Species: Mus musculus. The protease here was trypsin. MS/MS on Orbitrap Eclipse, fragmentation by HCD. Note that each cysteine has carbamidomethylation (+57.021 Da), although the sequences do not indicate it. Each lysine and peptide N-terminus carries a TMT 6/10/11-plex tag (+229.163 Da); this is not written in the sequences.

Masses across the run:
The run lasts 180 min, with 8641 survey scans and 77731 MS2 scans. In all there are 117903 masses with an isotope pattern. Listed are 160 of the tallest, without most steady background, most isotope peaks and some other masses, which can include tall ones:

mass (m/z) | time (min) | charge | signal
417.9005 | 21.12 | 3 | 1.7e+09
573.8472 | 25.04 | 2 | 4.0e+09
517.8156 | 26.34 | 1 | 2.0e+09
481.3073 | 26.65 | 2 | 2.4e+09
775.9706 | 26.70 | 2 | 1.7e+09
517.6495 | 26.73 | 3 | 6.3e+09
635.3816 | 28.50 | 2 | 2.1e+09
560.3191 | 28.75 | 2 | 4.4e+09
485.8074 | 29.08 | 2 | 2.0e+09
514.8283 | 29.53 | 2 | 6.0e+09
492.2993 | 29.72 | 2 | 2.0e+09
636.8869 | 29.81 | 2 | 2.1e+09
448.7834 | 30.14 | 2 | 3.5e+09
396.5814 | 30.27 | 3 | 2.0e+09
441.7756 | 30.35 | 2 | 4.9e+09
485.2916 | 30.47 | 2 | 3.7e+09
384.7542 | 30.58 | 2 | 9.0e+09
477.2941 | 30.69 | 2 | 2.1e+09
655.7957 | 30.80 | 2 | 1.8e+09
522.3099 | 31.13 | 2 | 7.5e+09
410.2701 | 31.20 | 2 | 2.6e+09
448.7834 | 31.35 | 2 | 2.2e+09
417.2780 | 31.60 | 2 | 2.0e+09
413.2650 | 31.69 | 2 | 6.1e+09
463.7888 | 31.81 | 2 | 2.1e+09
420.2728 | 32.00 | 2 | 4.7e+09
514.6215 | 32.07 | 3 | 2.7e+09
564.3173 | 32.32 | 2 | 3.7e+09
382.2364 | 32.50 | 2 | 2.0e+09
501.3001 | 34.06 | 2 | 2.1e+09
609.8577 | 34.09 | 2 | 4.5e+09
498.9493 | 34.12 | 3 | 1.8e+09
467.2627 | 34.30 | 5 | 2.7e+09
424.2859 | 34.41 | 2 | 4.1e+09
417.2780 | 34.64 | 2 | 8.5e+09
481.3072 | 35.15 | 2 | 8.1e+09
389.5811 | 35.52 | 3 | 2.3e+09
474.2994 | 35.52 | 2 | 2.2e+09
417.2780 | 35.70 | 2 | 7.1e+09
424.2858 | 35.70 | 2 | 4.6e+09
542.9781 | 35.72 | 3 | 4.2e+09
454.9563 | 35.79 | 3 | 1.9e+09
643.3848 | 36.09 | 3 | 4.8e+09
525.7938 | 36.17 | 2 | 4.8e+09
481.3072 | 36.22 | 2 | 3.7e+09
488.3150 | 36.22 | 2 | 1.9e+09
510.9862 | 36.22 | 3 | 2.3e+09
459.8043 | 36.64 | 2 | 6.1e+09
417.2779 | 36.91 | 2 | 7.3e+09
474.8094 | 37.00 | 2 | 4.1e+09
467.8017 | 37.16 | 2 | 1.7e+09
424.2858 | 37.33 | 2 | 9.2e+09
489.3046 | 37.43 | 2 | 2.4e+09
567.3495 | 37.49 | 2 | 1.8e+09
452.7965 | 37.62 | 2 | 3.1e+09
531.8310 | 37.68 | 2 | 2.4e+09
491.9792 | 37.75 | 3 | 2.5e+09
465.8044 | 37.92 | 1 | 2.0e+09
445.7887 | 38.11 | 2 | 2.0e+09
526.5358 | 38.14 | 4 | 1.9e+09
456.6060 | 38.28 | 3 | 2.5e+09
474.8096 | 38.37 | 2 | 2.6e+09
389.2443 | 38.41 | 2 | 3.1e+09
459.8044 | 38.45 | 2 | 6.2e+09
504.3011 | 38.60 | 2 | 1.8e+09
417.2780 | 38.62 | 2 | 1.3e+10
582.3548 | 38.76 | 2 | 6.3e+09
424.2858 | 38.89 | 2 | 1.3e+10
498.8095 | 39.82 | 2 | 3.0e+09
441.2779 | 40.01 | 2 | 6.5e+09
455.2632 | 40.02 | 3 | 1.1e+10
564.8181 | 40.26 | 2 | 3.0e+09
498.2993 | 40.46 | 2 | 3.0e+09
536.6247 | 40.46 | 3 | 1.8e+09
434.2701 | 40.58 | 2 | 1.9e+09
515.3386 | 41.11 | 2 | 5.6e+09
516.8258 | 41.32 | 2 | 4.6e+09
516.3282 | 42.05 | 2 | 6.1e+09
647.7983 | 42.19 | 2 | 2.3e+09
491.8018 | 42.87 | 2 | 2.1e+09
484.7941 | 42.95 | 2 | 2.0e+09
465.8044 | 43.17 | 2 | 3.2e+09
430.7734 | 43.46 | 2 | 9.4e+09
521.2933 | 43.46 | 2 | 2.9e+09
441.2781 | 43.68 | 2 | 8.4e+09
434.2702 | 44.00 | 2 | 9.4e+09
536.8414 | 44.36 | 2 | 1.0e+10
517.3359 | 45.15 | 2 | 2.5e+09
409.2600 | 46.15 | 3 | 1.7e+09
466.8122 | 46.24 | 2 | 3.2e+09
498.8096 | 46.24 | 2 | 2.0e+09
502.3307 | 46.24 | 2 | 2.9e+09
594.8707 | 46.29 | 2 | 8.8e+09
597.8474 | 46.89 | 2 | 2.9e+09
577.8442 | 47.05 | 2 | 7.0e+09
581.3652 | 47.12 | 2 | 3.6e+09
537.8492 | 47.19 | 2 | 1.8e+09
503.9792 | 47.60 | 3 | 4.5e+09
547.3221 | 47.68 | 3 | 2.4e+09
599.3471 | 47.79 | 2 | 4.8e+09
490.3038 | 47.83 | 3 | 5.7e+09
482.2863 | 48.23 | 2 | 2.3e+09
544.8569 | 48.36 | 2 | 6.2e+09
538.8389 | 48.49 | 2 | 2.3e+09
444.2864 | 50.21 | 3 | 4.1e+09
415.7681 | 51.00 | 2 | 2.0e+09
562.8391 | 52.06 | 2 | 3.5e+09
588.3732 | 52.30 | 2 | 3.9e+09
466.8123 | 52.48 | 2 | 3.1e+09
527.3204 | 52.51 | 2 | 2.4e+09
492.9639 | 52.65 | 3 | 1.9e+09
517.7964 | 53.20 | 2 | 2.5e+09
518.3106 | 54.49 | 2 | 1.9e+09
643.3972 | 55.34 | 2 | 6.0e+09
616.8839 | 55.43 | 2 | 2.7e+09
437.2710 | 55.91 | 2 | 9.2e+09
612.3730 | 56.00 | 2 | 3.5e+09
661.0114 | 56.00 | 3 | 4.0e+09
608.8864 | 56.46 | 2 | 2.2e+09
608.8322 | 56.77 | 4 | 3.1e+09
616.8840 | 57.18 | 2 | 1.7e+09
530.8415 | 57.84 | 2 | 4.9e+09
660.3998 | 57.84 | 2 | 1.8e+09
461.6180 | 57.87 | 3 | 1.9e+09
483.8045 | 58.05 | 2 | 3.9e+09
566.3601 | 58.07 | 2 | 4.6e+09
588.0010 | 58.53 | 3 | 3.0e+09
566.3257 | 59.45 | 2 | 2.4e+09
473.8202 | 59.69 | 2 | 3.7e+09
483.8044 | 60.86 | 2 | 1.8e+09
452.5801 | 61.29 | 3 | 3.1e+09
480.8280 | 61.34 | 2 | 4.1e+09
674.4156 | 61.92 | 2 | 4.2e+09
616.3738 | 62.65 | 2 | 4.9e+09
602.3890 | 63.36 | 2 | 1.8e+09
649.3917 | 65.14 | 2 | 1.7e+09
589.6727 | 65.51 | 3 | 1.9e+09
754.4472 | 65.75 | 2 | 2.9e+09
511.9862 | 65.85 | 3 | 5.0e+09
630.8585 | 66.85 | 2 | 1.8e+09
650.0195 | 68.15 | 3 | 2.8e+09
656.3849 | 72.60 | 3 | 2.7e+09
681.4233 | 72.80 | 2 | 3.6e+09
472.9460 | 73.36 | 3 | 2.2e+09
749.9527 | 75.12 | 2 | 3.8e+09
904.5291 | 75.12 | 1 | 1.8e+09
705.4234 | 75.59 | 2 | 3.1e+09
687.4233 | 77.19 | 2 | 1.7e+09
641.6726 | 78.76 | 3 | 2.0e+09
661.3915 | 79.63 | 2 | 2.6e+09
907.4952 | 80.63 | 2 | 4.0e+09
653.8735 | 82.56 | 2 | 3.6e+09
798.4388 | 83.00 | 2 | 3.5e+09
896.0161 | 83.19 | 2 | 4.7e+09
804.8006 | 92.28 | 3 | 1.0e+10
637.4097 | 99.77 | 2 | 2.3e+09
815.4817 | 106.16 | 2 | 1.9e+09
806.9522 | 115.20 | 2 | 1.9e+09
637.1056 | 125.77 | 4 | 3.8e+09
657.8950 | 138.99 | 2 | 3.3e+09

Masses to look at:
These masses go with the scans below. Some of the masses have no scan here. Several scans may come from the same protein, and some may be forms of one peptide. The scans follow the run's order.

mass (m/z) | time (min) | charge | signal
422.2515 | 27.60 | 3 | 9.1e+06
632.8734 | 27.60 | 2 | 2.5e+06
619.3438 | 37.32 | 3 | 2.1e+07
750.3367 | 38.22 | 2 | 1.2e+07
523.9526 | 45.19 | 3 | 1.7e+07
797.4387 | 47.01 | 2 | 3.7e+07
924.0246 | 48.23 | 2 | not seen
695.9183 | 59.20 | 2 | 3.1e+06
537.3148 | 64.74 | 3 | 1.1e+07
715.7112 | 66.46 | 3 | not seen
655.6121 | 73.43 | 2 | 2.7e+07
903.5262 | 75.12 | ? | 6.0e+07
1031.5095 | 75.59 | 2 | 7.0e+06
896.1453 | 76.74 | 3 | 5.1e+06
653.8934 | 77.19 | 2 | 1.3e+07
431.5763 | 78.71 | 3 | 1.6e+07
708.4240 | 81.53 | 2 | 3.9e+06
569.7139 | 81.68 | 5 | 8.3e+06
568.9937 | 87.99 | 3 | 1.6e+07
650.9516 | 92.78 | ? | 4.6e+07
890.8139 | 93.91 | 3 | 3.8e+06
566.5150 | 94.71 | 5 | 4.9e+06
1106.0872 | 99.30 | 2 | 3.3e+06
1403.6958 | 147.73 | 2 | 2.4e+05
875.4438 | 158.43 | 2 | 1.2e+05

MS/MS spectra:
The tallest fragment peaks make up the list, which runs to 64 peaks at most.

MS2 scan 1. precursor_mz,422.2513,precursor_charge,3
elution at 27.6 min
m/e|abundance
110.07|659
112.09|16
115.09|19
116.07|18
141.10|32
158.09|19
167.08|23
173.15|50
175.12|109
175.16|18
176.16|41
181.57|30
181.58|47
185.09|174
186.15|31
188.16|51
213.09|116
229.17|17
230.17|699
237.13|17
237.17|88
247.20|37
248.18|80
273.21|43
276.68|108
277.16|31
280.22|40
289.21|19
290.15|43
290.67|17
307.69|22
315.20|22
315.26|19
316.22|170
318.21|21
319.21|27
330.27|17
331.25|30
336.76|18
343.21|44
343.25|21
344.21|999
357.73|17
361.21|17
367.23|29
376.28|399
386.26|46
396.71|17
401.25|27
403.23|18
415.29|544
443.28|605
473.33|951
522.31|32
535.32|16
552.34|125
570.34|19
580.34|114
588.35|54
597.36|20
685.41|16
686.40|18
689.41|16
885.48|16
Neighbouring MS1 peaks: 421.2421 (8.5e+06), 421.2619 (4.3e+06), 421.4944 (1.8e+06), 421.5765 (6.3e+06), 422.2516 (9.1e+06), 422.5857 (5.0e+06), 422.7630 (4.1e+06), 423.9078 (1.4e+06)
Match: NVHPDPK
P(correct): 99%
Source protein: G-protein coupled receptor-associated protein LMBRD2 (Lmbrd2, Q8C561)
Ions assigned: 110.07 = imm(H), 185.09 = internal-PD-CO, 213.09 = internal-PD, 230.17 = whole tag, 237.13 = internal-VH, 237.17 = y2 2+, 290.67 = b3 2+, 316.22 = a1, 343.21 = y4 2+, 344.21 = b1, 376.28 = y1, 396.71 = b5 2+, 415.29 = a2, 443.28 = b2, 473.33 = y2, 552.34 = a3, 570.34 = y3-H2O, 580.34 = b3, 588.35 = y3, 685.41 = y4

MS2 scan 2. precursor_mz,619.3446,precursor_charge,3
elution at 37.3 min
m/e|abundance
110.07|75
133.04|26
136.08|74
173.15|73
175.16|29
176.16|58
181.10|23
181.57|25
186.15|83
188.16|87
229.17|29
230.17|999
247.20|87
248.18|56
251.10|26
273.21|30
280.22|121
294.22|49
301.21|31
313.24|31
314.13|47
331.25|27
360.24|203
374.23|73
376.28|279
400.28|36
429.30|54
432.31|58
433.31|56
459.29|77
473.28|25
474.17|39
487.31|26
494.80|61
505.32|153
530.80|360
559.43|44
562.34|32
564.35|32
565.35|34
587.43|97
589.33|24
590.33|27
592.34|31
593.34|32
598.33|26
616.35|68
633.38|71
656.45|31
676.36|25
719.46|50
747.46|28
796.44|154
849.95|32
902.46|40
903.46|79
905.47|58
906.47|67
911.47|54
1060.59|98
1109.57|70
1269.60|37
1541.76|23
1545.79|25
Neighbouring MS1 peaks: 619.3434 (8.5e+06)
Match: KCPTDYQEK
P(correct): 99%
Source protein: G-protein coupled receptor-associated protein LMBRD2 (Lmbrd2, Q8C561)
Ions assigned: 133.04 = imm(C(cam)), 136.08 = imm(Y), 230.17 = whole tag, 294.22 = b1 2+, 314.13 = internal-PTD, 374.23 = b2 2+, 376.28 = y1, 473.28 = b4 2+, 474.17 = internal-CPTD, 487.31 = y2-H2O, 505.32 = y2, 530.80 = b5 2+, 559.43 = a1, 587.43 = b1, 616.35 = y3-NH3, 633.38 = y3, 676.36 = b7 2+, 719.46 = a2, 747.46 = b2, 796.44 = y4, 911.47 = y5, 1060.59 = b5, 1109.57 = y7, 1269.60 = y8

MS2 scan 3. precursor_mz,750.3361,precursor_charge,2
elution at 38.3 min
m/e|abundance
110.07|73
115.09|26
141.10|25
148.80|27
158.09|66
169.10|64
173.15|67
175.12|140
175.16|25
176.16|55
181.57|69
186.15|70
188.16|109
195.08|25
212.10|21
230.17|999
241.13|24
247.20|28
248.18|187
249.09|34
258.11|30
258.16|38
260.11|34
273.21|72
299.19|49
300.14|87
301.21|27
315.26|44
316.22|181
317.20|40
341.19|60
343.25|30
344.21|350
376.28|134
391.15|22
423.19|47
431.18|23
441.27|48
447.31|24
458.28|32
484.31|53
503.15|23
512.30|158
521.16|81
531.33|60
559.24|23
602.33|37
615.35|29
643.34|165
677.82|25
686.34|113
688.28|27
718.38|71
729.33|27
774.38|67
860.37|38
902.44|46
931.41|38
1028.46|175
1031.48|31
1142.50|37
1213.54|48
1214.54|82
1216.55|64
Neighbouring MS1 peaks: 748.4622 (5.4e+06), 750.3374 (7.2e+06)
Match: NPAMMQEM[Oxidation]M[Oxidation]R
P(correct): 99%
Source protein: Ubiquilin-2 (Ubqln2, Q9QZM0) (or a close relative)
Ions assigned: 158.09 = y1-NH3, 175.12 = y1, 230.17 = whole tag, 258.16 = y2-CH4SO, 300.14 = internal-PAM, 316.22 = a1, 344.21 = b1, 391.15 = internal-MMQ, 431.18 = internal-PAMM, 441.27 = b2, 484.31 = a3, 512.30 = b3, 559.24 = internal-PAMMQ, 615.35 = a4, 643.34 = b4, 688.28 = internal-PAMMQE, 774.38 = b5, 902.44 = b6, 1031.48 = b7

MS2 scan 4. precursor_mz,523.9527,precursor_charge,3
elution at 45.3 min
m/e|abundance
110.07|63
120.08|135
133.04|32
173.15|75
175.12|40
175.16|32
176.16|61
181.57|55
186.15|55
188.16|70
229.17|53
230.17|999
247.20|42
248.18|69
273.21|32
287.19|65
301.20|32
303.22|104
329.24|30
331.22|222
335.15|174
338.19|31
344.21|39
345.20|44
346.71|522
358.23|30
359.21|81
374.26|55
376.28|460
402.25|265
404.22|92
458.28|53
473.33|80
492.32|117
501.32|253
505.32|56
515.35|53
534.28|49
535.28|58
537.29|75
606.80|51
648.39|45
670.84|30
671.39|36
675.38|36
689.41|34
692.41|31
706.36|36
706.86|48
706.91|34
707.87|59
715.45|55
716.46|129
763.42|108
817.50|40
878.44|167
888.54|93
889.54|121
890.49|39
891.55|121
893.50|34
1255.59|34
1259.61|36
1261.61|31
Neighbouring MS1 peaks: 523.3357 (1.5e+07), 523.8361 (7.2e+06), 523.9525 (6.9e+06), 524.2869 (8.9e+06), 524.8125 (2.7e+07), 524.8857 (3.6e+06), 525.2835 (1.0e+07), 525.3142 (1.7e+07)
Match: TAVFDDCRK
P(correct): 99%
Source protein: Syntaxin-binding protein 3 (Stxbp3, Q60770)
Ions assigned: 120.08 = imm(F), 133.04 = imm(C(cam)), 230.17 = whole tag, 303.22 = a1, 331.22 = b1, 338.19 = y3-NH3 2+, 346.71 = y3 2+, 374.26 = a2, 376.28 = y1, 402.25 = b2, 404.22 = y4 2+, 473.33 = a3, 501.32 = b3, 515.35 = y2-NH3, 648.39 = b4, 675.38 = y3-NH3, 692.41 = y3, 763.42 = b5, 878.44 = b6

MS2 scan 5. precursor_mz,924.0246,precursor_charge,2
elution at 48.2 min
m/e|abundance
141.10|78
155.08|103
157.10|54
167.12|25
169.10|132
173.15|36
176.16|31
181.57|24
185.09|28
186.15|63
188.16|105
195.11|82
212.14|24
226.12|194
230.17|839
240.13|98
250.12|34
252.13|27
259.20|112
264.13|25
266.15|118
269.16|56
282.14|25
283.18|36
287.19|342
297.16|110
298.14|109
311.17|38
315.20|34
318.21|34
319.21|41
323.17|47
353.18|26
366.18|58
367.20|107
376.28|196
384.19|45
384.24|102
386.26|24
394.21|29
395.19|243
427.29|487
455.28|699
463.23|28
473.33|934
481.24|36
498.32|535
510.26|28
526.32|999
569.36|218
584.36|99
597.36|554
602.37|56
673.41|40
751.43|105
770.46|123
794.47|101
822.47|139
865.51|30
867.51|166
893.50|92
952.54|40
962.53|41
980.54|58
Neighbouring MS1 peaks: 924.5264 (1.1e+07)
Match: GPAAAPGAASPPAEPK
P(correct): 99%
Source protein: Ubiquilin-2 (Ubqln2, Q9QZM0)
Ions assigned: 141.10 = internal-PA-CO, 155.08 = internal-PG, 157.10 = internal-SP-CO, 167.12 = internal-PP-CO, 169.10 = internal-PA, 185.09 = internal-SP, 195.11 = internal-PP, 226.12 = internal-APG, 230.17 = whole tag, 240.13 = internal-PAA, 259.20 = a1, 264.13 = internal-SPP-H2O, 266.15 = internal-PPA, 282.14 = internal-SPP, 287.19 = b1, 297.16 = internal-AAPG, 298.14 = internal-PAE, 311.17 = internal-PAAA, 353.18 = internal-ASPP, 376.28 = y1, 384.19 = internal-PGAAS, 384.24 = b2, 395.19 = internal-PPAE, 427.29 = a3, 455.28 = b3, 473.33 = y2, 481.24 = internal-PGAASP, 498.32 = a4, 526.32 = b4, 569.36 = a5, 584.36 = y3-H2O, 597.36 = b5, 602.37 = y3, 673.41 = y4, 751.43 = b7, 770.46 = y5, 794.47 = a8, 822.47 = b8, 865.51 = a9, 867.51 = y6, 893.50 = b9, 952.54 = a10, 962.53 = b10-H2O, 980.54 = b10

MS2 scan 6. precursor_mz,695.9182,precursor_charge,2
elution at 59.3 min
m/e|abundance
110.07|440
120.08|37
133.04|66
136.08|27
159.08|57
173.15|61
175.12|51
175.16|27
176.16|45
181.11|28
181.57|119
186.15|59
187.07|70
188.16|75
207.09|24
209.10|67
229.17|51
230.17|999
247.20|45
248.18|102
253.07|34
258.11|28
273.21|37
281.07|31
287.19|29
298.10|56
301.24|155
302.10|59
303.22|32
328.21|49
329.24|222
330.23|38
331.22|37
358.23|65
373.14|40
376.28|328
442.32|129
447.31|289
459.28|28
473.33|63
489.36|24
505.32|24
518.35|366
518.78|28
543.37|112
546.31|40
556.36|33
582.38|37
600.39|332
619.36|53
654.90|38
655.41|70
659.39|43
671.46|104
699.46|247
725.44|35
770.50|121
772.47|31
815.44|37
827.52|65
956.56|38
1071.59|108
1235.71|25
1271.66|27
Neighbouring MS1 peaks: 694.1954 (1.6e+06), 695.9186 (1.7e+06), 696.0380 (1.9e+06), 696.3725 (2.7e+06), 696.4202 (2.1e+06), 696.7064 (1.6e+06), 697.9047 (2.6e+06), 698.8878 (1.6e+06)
Match: QTSLLNEK
P(correct): 90%
Source protein: Myoferlin (Myof, Q69ZN7)
Ions assigned: 230.17 = whole tag, 330.23 = a1, 358.23 = b1, 376.28 = y1, 459.28 = b2, 505.32 = y2, 546.31 = b3, 619.36 = y3, 659.39 = b4, 772.47 = b5, 827.52 = y5-H2O
Probable second peptide in the scan: VLTGVAGEDAECHAAK [z=3] - 442.32 = b2, 447.31 = y2, 518.35 = y3, 543.37 = b3, 600.39 = b4, 655.41 = y4, 699.46 = b5, 770.50 = b6, 815.44 = y5, 956.56 = b8, 1071.59 = b9, 1271.66 = b11

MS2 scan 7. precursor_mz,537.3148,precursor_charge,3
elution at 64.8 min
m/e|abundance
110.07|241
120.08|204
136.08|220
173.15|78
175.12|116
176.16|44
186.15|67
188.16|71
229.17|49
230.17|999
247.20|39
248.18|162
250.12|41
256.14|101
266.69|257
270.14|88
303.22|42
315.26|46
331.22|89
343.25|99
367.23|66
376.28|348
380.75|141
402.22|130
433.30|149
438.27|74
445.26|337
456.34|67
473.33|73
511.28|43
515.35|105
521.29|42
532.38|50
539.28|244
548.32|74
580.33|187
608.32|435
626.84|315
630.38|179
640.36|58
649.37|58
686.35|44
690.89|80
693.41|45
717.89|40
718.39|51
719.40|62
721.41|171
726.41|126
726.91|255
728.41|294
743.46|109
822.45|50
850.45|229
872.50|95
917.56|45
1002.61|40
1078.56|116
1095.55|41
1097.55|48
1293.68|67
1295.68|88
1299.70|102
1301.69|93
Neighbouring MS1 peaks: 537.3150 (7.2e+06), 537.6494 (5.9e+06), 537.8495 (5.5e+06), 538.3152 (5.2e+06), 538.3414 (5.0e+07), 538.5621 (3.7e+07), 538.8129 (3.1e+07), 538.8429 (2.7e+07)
Match: TNYLELDRK
P(correct): 99%
Source protein: Syntaxin-binding protein 3 (Stxbp3, Q60770)
Ions assigned: 136.08 = imm(Y), 230.17 = whole tag, 266.69 = y2 2+, 303.22 = a1, 331.22 = b1, 376.28 = y1, 380.75 = y4 2+, 445.26 = b2, 515.35 = y2-NH3, 532.38 = y2, 580.33 = a3, 608.32 = b3, 630.38 = y3-NH3, 640.36 = y8 2+, 693.41 = a4, 721.41 = b4, 743.46 = y4-NH3, 822.45 = a5, 850.45 = b5, 872.50 = y5-NH3, 1002.61 = y6, 1078.56 = b7

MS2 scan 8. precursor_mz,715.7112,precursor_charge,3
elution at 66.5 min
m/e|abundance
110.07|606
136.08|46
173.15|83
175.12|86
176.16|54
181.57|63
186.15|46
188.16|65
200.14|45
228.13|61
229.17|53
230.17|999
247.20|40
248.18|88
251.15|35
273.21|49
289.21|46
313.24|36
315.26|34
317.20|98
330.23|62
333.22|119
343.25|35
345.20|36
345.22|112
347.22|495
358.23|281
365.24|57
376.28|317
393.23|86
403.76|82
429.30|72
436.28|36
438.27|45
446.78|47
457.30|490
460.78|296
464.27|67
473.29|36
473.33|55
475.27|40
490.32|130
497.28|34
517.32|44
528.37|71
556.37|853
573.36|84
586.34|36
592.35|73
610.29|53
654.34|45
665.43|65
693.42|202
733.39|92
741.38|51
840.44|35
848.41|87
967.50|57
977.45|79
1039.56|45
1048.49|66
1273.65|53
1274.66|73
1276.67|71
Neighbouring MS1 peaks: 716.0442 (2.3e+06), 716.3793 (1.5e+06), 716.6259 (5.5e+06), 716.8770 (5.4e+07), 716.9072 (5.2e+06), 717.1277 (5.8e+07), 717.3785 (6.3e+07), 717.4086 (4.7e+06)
Match: QVVHLNLAEDCM[Oxidation]NK
P(correct): 99%
Source protein: Syntaxin-binding protein 3 (Stxbp3, Q60770)
Ions assigned: 110.07 = imm(H), 200.14 = internal-LN-CO, 228.13 = internal-LN, 230.17 = whole tag, 251.15 = internal-HL, 330.23 = a1, 347.22 = b4 2+, 358.23 = b1, 376.28 = y1, 403.76 = b5 2+, 429.30 = a2, 457.30 = b2, 460.78 = b6 2+, 473.29 = y2-NH3, 490.32 = y2, 517.32 = b7 2+, 528.37 = a3, 556.37 = b3, 573.36 = y3-CH4SO, 665.43 = a4, 693.42 = b4, 733.39 = y4-CH4SO, 848.41 = y5-CH4SO, 977.45 = y6-CH4SO, 1048.49 = y7-CH4SO

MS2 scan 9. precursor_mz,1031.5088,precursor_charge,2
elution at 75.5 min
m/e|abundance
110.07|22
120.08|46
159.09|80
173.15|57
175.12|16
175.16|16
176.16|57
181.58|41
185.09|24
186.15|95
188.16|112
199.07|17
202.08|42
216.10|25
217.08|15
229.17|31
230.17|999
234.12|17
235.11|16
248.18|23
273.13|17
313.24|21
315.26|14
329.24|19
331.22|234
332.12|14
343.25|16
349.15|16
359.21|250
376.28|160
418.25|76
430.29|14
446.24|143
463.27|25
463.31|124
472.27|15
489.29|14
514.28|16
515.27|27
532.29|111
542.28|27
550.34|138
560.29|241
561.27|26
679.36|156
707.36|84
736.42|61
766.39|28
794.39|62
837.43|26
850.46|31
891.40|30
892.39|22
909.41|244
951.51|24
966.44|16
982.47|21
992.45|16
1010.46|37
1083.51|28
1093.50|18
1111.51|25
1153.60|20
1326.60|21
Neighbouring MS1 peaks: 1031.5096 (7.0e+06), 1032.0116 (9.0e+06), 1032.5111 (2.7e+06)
Match: ESNFSDTTTNWSSK
P(correct): 99%
Source protein: G-protein coupled receptor-associated protein LMBRD2 (Lmbrd2, Q8C561)
Ions assigned: 120.08 = imm(F), 159.09 = imm(W), 199.07 = internal-DT-H2O, 202.08 = internal-SN, 216.10 = internal-TN, 217.08 = internal-DT, 230.17 = whole tag, 235.11 = internal-FS, 331.22 = a1, 349.15 = internal-SNF, 359.21 = b1, 376.28 = y1, 418.25 = a2, 446.24 = b2, 463.31 = y2, 532.29 = a3, 542.28 = b3-H2O, 550.34 = y3, 560.29 = b3, 679.36 = a4, 707.36 = b4, 736.42 = y4, 766.39 = a5, 794.39 = b5, 850.46 = y5, 891.40 = b6-H2O, 892.39 = b6-NH3, 909.41 = b6, 951.51 = y6, 982.47 = a7, 992.45 = b7-H2O, 1010.46 = b7, 1083.51 = a8, 1093.50 = b8-H2O, 1111.51 = b8, 1153.60 = y8, 1326.60 = b10

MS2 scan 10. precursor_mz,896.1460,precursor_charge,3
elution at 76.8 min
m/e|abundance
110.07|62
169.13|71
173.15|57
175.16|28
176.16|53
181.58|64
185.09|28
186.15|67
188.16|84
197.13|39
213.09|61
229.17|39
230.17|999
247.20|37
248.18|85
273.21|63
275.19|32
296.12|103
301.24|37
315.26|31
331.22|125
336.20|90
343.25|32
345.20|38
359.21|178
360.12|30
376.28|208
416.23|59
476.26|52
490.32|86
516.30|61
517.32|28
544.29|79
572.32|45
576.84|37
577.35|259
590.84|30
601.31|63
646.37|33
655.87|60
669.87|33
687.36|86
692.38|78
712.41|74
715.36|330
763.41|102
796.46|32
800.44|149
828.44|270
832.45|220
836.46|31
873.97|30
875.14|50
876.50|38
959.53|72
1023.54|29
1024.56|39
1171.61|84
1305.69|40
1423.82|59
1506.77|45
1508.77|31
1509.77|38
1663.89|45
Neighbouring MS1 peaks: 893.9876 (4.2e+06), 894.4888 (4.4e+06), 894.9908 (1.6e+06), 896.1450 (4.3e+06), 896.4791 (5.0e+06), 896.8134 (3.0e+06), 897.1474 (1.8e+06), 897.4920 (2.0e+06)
Match: EGQGNLPVRGTIPDM[Oxidation]IADSNK
P(correct): 99%
Source protein: NEDD8-activating enzyme E1 regulatory subunit (Nae1, Q8VBW6)
Ions assigned: 169.13 = internal-PV-CO, 185.09 = internal-PD-CO, 197.13 = internal-PV, 213.09 = internal-PD, 230.17 = whole tag, 331.22 = a1, 359.21 = b1, 360.12 = internal-PDM[Oxidation], 376.28 = y1, 416.23 = b2, 490.32 = y2, 516.30 = a3, 544.29 = b3, 577.35 = y3, 590.84 = b9 2+, 601.31 = b4, 669.87 = b11 2+, 687.36 = a5, 692.38 = y4, 715.36 = b5, 763.41 = y5, 800.44 = a6, 828.44 = b6, 832.45 = b14 2+, 876.50 = y6, 959.53 = y7-CH4SO, 1023.54 = y7, 1024.56 = b8, 1171.61 = y9-CH4SO, 1506.77 = y12, 1663.89 = b14

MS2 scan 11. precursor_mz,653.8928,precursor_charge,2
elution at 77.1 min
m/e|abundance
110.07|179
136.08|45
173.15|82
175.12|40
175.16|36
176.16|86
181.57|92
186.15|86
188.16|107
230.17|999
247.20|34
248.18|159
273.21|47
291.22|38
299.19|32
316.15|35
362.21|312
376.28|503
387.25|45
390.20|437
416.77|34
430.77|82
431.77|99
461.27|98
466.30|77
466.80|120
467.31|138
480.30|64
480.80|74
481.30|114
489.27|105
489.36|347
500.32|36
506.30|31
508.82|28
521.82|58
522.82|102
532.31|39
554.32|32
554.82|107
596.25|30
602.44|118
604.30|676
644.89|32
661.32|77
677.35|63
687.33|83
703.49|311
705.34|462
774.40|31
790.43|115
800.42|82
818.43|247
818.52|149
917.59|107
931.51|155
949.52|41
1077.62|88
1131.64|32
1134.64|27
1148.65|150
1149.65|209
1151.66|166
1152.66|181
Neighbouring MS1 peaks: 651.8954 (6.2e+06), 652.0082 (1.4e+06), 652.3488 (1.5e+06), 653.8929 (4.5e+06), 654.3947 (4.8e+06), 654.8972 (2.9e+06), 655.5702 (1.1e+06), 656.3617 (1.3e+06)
Match: CVDTILK
P(correct): 95%
Source protein: G-protein coupled receptor-associated protein LMBRD2 (Lmbrd2, Q8C561) (or a close relative)
Ions assigned: 230.17 = whole tag, 316.15 = internal-VDT, 362.21 = a1, 376.28 = y1, 390.20 = b1, 461.27 = a2, 489.27 = b2, 489.36 = y2, 602.44 = y3, 604.30 = b3, 644.89 = precursor-H2O 2+, 677.35 = a4, 687.33 = b4-H2O, 703.49 = y4, 705.34 = b4, 790.43 = a5, 800.42 = b5-H2O, 818.43 = b5, 818.52 = y5, 917.59 = y6, 931.51 = b6

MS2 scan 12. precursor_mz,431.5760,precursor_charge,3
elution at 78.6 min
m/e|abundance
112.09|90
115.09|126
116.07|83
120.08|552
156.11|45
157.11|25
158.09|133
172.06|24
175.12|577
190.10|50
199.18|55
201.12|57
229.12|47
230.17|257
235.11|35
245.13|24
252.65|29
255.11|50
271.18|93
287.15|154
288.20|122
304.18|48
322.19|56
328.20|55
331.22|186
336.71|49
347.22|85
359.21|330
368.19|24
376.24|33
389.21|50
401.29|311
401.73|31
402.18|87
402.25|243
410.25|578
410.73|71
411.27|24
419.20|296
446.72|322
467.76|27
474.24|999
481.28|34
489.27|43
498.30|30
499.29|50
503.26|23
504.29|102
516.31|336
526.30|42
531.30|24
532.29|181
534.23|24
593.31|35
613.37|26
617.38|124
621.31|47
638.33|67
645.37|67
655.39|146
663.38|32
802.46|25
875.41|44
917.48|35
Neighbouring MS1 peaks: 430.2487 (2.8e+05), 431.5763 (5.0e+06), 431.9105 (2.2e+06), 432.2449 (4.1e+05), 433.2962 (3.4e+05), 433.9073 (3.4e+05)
Match: EDFRDLIR
P(correct): 99%
Source protein: NEDD8-activating enzyme E1 regulatory subunit (Nae1, Q8VBW6)
Ions assigned: 112.09 = imm(R-NH3), 120.08 = imm(F), 157.11 = y1-H2O, 158.09 = y1-NH3, 175.12 = y1, 201.12 = internal-DL-CO, 229.12 = internal-DL, 230.17 = whole tag, 271.18 = y2-NH3, 288.20 = y2, 304.18 = internal-FR, 328.20 = y5-NH3 2+, 331.22 = a1, 336.71 = y5 2+, 359.21 = b1, 389.21 = b4 2+, 401.29 = y3, 401.73 = y6-NH3 2+, 410.25 = y6 2+, 419.20 = internal-DFR, 446.72 = b5 2+, 467.76 = y7 2+, 474.24 = b2, 498.30 = y4-H2O, 499.29 = y4-NH3, 503.26 = b6 2+, 516.31 = y4, 532.29 = internal-FRDL, 534.23 = internal-DFRD, 593.31 = a3, 621.31 = b3, 655.39 = y5-NH3, 802.46 = y6-NH3, 875.41 = b5-NH3, 917.48 = y7-NH3

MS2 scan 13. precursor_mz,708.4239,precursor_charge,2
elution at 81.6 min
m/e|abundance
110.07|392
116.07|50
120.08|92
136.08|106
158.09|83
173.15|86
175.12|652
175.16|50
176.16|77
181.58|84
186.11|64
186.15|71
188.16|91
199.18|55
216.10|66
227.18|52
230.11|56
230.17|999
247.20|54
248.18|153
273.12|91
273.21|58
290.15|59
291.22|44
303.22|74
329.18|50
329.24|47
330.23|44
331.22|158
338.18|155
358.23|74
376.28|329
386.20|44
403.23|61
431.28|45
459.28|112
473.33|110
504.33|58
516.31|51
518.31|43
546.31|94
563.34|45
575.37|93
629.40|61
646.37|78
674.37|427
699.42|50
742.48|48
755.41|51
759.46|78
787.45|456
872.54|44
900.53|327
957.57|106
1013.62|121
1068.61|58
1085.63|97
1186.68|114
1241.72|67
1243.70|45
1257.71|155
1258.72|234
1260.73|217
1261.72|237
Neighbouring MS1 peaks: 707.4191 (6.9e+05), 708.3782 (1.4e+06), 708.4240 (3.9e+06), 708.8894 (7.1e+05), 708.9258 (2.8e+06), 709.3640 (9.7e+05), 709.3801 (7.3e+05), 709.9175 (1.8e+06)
Match: TQSQLLIIDR
P(correct): 99%
Source protein: Syntaxin-binding protein 3 (Stxbp3, Q60770)
Ions assigned: 158.09 = y1-NH3, 175.12 = y1, 199.18 = internal-LL-CO, 216.10 = internal-QS, 227.18 = internal-LL, 230.17 = whole tag, 273.12 = y2-NH3, 290.15 = y2, 303.22 = a1, 329.18 = internal-SQL, 331.22 = b1, 386.20 = y3-NH3, 403.23 = y3, 431.28 = a2, 459.28 = b2, 516.31 = y4, 518.31 = a3, 546.31 = b3, 629.40 = y5, 646.37 = a4, 674.37 = b4, 699.42 = precursor-H2O 2+, 742.48 = y6, 759.46 = a5, 787.45 = b5, 872.54 = a6, 900.53 = b6, 957.57 = y8, 1013.62 = b7, 1068.61 = y9-NH3, 1085.63 = y9, 1241.72 = b9

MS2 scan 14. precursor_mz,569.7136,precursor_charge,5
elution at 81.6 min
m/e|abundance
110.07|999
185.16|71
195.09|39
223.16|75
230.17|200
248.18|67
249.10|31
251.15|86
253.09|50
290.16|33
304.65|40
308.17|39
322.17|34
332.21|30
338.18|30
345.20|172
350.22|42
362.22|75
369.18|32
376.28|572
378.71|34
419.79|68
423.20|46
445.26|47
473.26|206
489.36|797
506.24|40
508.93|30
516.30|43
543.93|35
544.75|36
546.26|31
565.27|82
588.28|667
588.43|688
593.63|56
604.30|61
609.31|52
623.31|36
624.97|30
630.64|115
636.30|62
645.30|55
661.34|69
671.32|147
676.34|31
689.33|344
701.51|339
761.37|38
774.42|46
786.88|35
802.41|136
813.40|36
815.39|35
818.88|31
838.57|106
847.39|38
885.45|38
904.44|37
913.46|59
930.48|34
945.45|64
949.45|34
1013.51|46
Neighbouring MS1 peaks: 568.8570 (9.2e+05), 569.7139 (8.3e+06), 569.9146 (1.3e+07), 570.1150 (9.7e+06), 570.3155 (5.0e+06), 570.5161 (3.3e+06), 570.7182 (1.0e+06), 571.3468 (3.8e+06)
Match: DQDTLM[Oxidation]QHGIHDGLTVHLVIK
P(correct): 99%
Source protein: Ubiquilin-2 (Ubqln2, Q9QZM0)
Ions assigned: 110.07 = imm(H), 195.09 = internal-HG, 223.16 = internal-IH-CO, 230.17 = whole tag, 251.15 = internal-IH, 253.09 = internal-HD, 308.17 = internal-HGI, 338.18 = internal-TVH, 345.20 = b1, 350.22 = internal-VHL, 376.28 = y1, 419.79 = y5 2+, 423.20 = internal-GIHD, 445.26 = a2, 473.26 = b2, 489.36 = y2, 546.26 = b12 3+, 565.27 = b13 3+, 588.28 = b3, 588.43 = y3, 636.30 = b9 2+, 661.34 = a4, 671.32 = b4-H2O, 689.33 = b4, 701.51 = y4, 761.37 = b11 2+, 774.42 = a5, 802.41 = b5, 818.88 = b12 2+, 838.57 = y5, 847.39 = b13 2+, 885.45 = b6-CH4SO, 945.45 = b15-H2O 2+, 949.45 = b6, 1013.51 = b7-CH4SO

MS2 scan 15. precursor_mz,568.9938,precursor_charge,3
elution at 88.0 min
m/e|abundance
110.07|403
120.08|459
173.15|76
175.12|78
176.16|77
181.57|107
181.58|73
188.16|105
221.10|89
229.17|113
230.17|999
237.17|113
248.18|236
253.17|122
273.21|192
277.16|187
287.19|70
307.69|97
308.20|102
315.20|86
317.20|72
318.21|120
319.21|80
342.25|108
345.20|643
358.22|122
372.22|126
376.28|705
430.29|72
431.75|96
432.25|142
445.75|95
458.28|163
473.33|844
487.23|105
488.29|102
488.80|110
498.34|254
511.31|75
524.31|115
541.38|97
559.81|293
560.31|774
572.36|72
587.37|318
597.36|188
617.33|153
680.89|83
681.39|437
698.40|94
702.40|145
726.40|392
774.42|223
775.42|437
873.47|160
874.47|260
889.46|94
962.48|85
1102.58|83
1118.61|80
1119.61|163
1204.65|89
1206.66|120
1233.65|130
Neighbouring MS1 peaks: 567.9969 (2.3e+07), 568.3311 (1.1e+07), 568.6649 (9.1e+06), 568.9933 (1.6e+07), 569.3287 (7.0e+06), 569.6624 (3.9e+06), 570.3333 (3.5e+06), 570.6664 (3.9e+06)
Match: DIREFIDNPK
P(correct): 99%
Source protein: Mitochondrial chaperone BCS1 (Bcs1l, Q9CZP5)
Ions assigned: 120.08 = imm(F), 230.17 = whole tag, 237.17 = y2 2+, 307.69 = b3 2+, 317.20 = a1, 345.20 = b1, 372.22 = b4 2+, 376.28 = y1, 430.29 = a2, 445.75 = b5 2+, 458.28 = b2, 473.33 = y2, 559.81 = b7 2+, 587.37 = y3, 597.36 = b3-NH3, 680.89 = y9 2+, 702.40 = y4, 726.40 = b4-NH3, 873.47 = b5-NH3, 1118.61 = b7

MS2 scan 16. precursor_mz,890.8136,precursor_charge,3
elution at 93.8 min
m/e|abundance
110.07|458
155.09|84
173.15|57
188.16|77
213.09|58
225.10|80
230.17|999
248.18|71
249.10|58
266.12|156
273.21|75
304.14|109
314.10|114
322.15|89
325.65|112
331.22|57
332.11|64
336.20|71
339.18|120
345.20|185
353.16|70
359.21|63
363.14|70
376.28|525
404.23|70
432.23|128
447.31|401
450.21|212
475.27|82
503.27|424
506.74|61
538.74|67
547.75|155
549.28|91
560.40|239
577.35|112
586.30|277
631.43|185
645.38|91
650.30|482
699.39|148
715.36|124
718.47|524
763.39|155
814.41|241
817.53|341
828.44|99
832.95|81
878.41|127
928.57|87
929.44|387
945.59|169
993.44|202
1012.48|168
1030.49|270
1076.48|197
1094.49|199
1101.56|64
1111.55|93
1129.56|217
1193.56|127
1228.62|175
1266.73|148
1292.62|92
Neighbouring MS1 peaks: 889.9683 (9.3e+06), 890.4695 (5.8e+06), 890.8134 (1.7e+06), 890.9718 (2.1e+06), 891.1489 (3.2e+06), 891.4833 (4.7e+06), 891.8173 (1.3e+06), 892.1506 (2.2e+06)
Against scan 10, this peptide measures about 16.00 Da lighter. Recurring here: scan 10's b1, b5, b6, y1 and y3.
Match: EGQGNLPVRGTIPDMIADSNK
P(correct): 90%
Source protein: NEDD8-activating enzyme E1 regulatory subunit (Nae1, Q8VBW6)
Ions assigned: 230.17 = whole tag, 331.22 = a1, 359.21 = b1, 376.28 = y1, 577.35 = y3, 715.36 = b5, 828.44 = b6
Probable second peptide in the scan: DSAM[Oxidation]IDDTVVIPSHQVSALAK [z=3] - 432.23 = b2, 447.31 = y2, 503.27 = b3, 560.40 = y3, 631.43 = y4, 650.30 = b4, 718.47 = y5, 763.39 = b5, 817.53 = y6, 878.41 = b6, 945.59 = y7, 993.44 = b7, 1094.49 = b8, 1193.56 = b9, 1266.73 = y10, 1292.62 = b10

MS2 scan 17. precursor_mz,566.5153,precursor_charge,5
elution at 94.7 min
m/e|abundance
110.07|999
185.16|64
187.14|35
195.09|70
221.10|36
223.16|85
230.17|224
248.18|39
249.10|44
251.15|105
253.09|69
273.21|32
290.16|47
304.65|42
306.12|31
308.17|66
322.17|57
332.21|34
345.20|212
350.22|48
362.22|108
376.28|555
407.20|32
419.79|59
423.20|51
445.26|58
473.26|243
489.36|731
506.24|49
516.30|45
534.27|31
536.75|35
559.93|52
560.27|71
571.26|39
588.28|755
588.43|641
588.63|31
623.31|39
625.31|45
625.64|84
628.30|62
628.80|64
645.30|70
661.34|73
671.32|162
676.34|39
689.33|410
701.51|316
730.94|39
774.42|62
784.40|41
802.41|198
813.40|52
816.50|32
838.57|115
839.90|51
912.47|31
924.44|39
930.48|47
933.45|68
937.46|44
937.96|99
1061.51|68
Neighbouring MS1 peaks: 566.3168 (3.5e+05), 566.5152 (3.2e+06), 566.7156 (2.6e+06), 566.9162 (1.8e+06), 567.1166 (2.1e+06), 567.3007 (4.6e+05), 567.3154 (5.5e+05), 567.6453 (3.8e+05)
Compared with scan 14, the neutral mass is about 15.99 Da lighter. The peaks in common include scan 14's b4, b5, y1, y2, y3, y4, y5 and y5 2+. Moved by the same mass, divided by the ion's charge: scan 14's b6 to 933.45, b9 2+ to 628.30, b13 3+ to 559.93.
Match: DQDTLMQHGIHDGLTVHLVIK
P(correct): 99%
Source protein: Ubiquilin-2 (Ubqln2, Q9QZM0)
Ions assigned: 110.07 = imm(H), 195.09 = internal-HG, 223.16 = internal-IH-CO, 230.17 = whole tag, 251.15 = internal-IH, 253.09 = internal-HD, 308.17 = internal-HGI, 345.20 = b1, 350.22 = internal-VHL, 376.28 = y1, 419.79 = y5 2+, 423.20 = internal-GIHD, 445.26 = a2, 473.26 = b2, 489.36 = y2, 559.93 = b13 3+, 560.27 = b13 3+ isotope, 571.26 = b3-NH3, 588.28 = b3, 588.43 = y3, 628.30 = b9 2+, 628.80 = b9 2+ isotope, 661.34 = a4, 671.32 = b4-H2O, 689.33 = b4, 701.51 = y4, 730.94 = y11 2+, 774.42 = a5, 784.40 = b5-H2O, 802.41 = b5, 838.57 = y5, 933.45 = b6, 937.46 = b15-H2O 2+, 937.96 = b15-NH3 2+, 1061.51 = b7

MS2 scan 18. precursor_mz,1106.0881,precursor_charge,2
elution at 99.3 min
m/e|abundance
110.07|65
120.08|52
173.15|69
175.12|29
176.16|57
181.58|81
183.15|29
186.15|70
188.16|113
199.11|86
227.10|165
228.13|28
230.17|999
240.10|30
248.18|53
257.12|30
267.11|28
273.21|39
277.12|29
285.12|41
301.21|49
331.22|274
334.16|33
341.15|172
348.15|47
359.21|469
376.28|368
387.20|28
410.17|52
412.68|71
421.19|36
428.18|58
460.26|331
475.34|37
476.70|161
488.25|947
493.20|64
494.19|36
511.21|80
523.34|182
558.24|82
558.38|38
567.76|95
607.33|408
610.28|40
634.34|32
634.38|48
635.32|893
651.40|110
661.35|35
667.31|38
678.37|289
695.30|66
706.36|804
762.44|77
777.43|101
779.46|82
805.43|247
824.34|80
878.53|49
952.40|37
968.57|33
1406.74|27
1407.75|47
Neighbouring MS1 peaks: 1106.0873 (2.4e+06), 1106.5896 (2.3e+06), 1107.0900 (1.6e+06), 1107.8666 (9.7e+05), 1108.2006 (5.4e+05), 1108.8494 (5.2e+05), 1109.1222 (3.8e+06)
Match: EEFAVPENSTVQQFK
P(correct): 99%
Source protein: Ubiquilin-2 (Ubqln2, Q9QZM0)
Ions assigned: 120.08 = imm(F), 199.11 = internal-PE-CO, 227.10 = internal-PE, 228.13 = internal-VQ, 230.17 = whole tag, 257.12 = internal-QQ, 277.12 = internal-EF, 331.22 = a1, 341.15 = internal-PEN, 348.15 = internal-EFA, 359.21 = b1, 376.28 = y1, 428.18 = internal-PENS, 460.26 = a2, 488.25 = b2, 523.34 = y2, 607.33 = a3, 634.38 = y3-NH3, 635.32 = b3, 651.40 = y3, 678.37 = a4, 706.36 = b4, 762.44 = y4-NH3, 777.43 = a5, 779.46 = y4, 805.43 = b5, 878.53 = y5, 1406.74 = y10

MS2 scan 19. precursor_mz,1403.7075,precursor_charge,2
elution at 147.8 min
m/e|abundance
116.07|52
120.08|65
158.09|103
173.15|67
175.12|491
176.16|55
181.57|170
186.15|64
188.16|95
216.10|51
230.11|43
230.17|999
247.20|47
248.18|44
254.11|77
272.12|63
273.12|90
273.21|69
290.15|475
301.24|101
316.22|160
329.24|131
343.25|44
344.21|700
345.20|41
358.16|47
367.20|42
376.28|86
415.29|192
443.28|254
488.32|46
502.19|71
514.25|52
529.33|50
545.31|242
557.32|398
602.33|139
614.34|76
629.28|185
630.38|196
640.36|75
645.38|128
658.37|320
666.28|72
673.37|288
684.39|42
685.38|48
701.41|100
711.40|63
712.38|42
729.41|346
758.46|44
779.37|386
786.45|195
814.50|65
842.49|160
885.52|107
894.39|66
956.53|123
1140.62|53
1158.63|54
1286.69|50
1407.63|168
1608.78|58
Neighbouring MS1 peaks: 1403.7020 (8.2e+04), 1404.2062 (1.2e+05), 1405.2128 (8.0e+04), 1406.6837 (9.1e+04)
Match: NVNTALNTTQIPSSIEDIFNDDR
P(correct): 99%
Source protein: NEDD8-activating enzyme E1 regulatory subunit (Nae1, Q8VBW6)
Ions assigned: 120.08 = imm(F), 158.09 = y1-NH3, 175.12 = y1, 216.10 = internal-NT, 230.11 = internal-TQ, 230.17 = whole tag, 254.11 = internal-PSS-H2O, 272.12 = internal-PSS, 273.12 = y2-NH3, 290.15 = y2, 316.22 = a1, 344.21 = b1, 358.16 = internal-IED, 415.29 = a2, 443.28 = b2, 502.19 = y4-NH3, 514.25 = internal-PSSIE, 529.33 = a3, 557.32 = b3, 629.28 = internal-PSSIED, 630.38 = a4, 640.36 = b4-H2O, 658.37 = b4, 666.28 = y5, 701.41 = a5, 711.40 = b5-H2O, 712.38 = b5-NH3, 729.41 = b5, 779.37 = y6, 814.50 = a6, 842.49 = b6, 894.39 = y7, 956.53 = b7, 1140.62 = b9-H2O, 1158.63 = b9, 1286.69 = b10, 1407.63 = y12

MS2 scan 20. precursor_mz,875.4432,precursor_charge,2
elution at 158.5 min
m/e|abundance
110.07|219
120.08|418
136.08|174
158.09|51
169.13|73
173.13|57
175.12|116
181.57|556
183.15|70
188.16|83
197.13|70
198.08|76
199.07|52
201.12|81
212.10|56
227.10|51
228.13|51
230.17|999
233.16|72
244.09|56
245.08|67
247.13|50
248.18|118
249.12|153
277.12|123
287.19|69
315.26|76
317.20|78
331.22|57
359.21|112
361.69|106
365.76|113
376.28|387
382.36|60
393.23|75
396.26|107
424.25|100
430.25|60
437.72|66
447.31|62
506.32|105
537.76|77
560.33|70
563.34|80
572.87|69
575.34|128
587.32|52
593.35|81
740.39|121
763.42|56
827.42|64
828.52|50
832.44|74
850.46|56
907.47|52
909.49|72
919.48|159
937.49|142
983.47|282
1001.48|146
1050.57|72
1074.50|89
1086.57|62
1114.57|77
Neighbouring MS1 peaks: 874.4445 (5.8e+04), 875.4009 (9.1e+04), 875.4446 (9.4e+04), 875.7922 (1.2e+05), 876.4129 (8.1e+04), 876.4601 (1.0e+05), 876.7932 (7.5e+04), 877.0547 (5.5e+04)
Match: YLSM[Oxidation]SSSIIFEDI
P(correct): 99%
Source protein: G-protein coupled receptor-associated protein LMBRD2 (Lmbrd2, Q8C561)
Ions assigned: 120.08 = imm(F), 136.08 = imm(Y), 230.17 = whole tag, 247.13 = y2, 393.23 = b1, 506.32 = b2, 575.34 = b3-H2O, 593.35 = b3, 740.39 = b4, 763.42 = b5-CH4SO, 827.42 = b5, 937.49 = b7-CH4SO, 983.47 = b7-H2O, 1001.48 = b7, 1050.57 = b8-CH4SO, 1086.57 = a8, 1114.57 = b8

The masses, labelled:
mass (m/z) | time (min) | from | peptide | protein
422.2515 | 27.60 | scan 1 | NVHPDPK | Lmbrd2
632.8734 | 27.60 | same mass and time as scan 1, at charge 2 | NVHPDPK | Lmbrd2
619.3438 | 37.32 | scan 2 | KCPTDYQEK | Lmbrd2
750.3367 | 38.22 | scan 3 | NPAMMQEM[Oxidation]M[Oxidation]R | Ubqln2 (or a close relative)
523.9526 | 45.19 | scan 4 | TAVFDDCRK | Stxbp3
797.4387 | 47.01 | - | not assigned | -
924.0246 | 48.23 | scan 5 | GPAAAPGAASPPAEPK | Ubqln2
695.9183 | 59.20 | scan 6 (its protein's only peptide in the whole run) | QTSLLNEK | Myof (rests on one peptide)
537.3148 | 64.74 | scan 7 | TNYLELDRK | Stxbp3
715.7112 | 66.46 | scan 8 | QVVHLNLAEDCM[Oxidation]NK | Stxbp3
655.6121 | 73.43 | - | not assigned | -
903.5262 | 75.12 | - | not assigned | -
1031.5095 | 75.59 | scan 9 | ESNFSDTTTNWSSK | Lmbrd2
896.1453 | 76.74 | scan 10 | EGQGNLPVRGTIPDM[Oxidation]IADSNK | Nae1
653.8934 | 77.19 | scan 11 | CVDTILK | Lmbrd2 (or a close relative)
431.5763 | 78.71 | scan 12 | EDFRDLIR | Nae1
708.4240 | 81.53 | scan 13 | TQSQLLIIDR | Stxbp3
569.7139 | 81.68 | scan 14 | DQDTLM[Oxidation]QHGIHDGLTVHLVIK | Ubqln2
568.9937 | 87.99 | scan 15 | DIREFIDNPK | Bcs1l
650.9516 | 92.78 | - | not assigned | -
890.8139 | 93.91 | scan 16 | EGQGNLPVRGTIPDMIADSNK | Nae1
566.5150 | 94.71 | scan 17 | DQDTLMQHGIHDGLTVHLVIK | Ubqln2
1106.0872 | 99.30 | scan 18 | EEFAVPENSTVQQFK | Ubqln2
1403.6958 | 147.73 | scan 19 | NVNTALNTTQIPSSIEDIFNDDR | Nae1
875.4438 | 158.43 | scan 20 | YLSM[Oxidation]SSSIIFEDI | Lmbrd2

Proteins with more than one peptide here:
- Scans 1, 2, 9, 11 and 20: 5 peptides of G-protein coupled receptor-associated protein LMBRD2 (Lmbrd2, Q8C561). These scans cover residues 267-282, 615-635 and 682-694 of its 694 residues. 1 of the peptides could also come from a close relative.
- Scans 3, 5, 14, 17 and 18: 4 peptides of Ubiquilin-2 (Ubqln2, Q9QZM0). These scans cover residues 16-31, 44-58, 83-103 and 251-260 of its 638 residues. 1 of the peptides could also come from a close relative.
- Scans 4, 7, 8 and 13: 4 peptides of Syntaxin-binding protein 3 (Stxbp3, Q60770). These scans cover residues 20-28, 231-240, 344-357 and 519-527 of its 592 residues.
- Scans 10, 12, 16 and 19: 3 peptides of NEDD8-activating enzyme E1 regulatory subunit (Nae1, Q8VBW6). These scans cover residues 241-248, 271-293 and 318-338 of its 534 residues.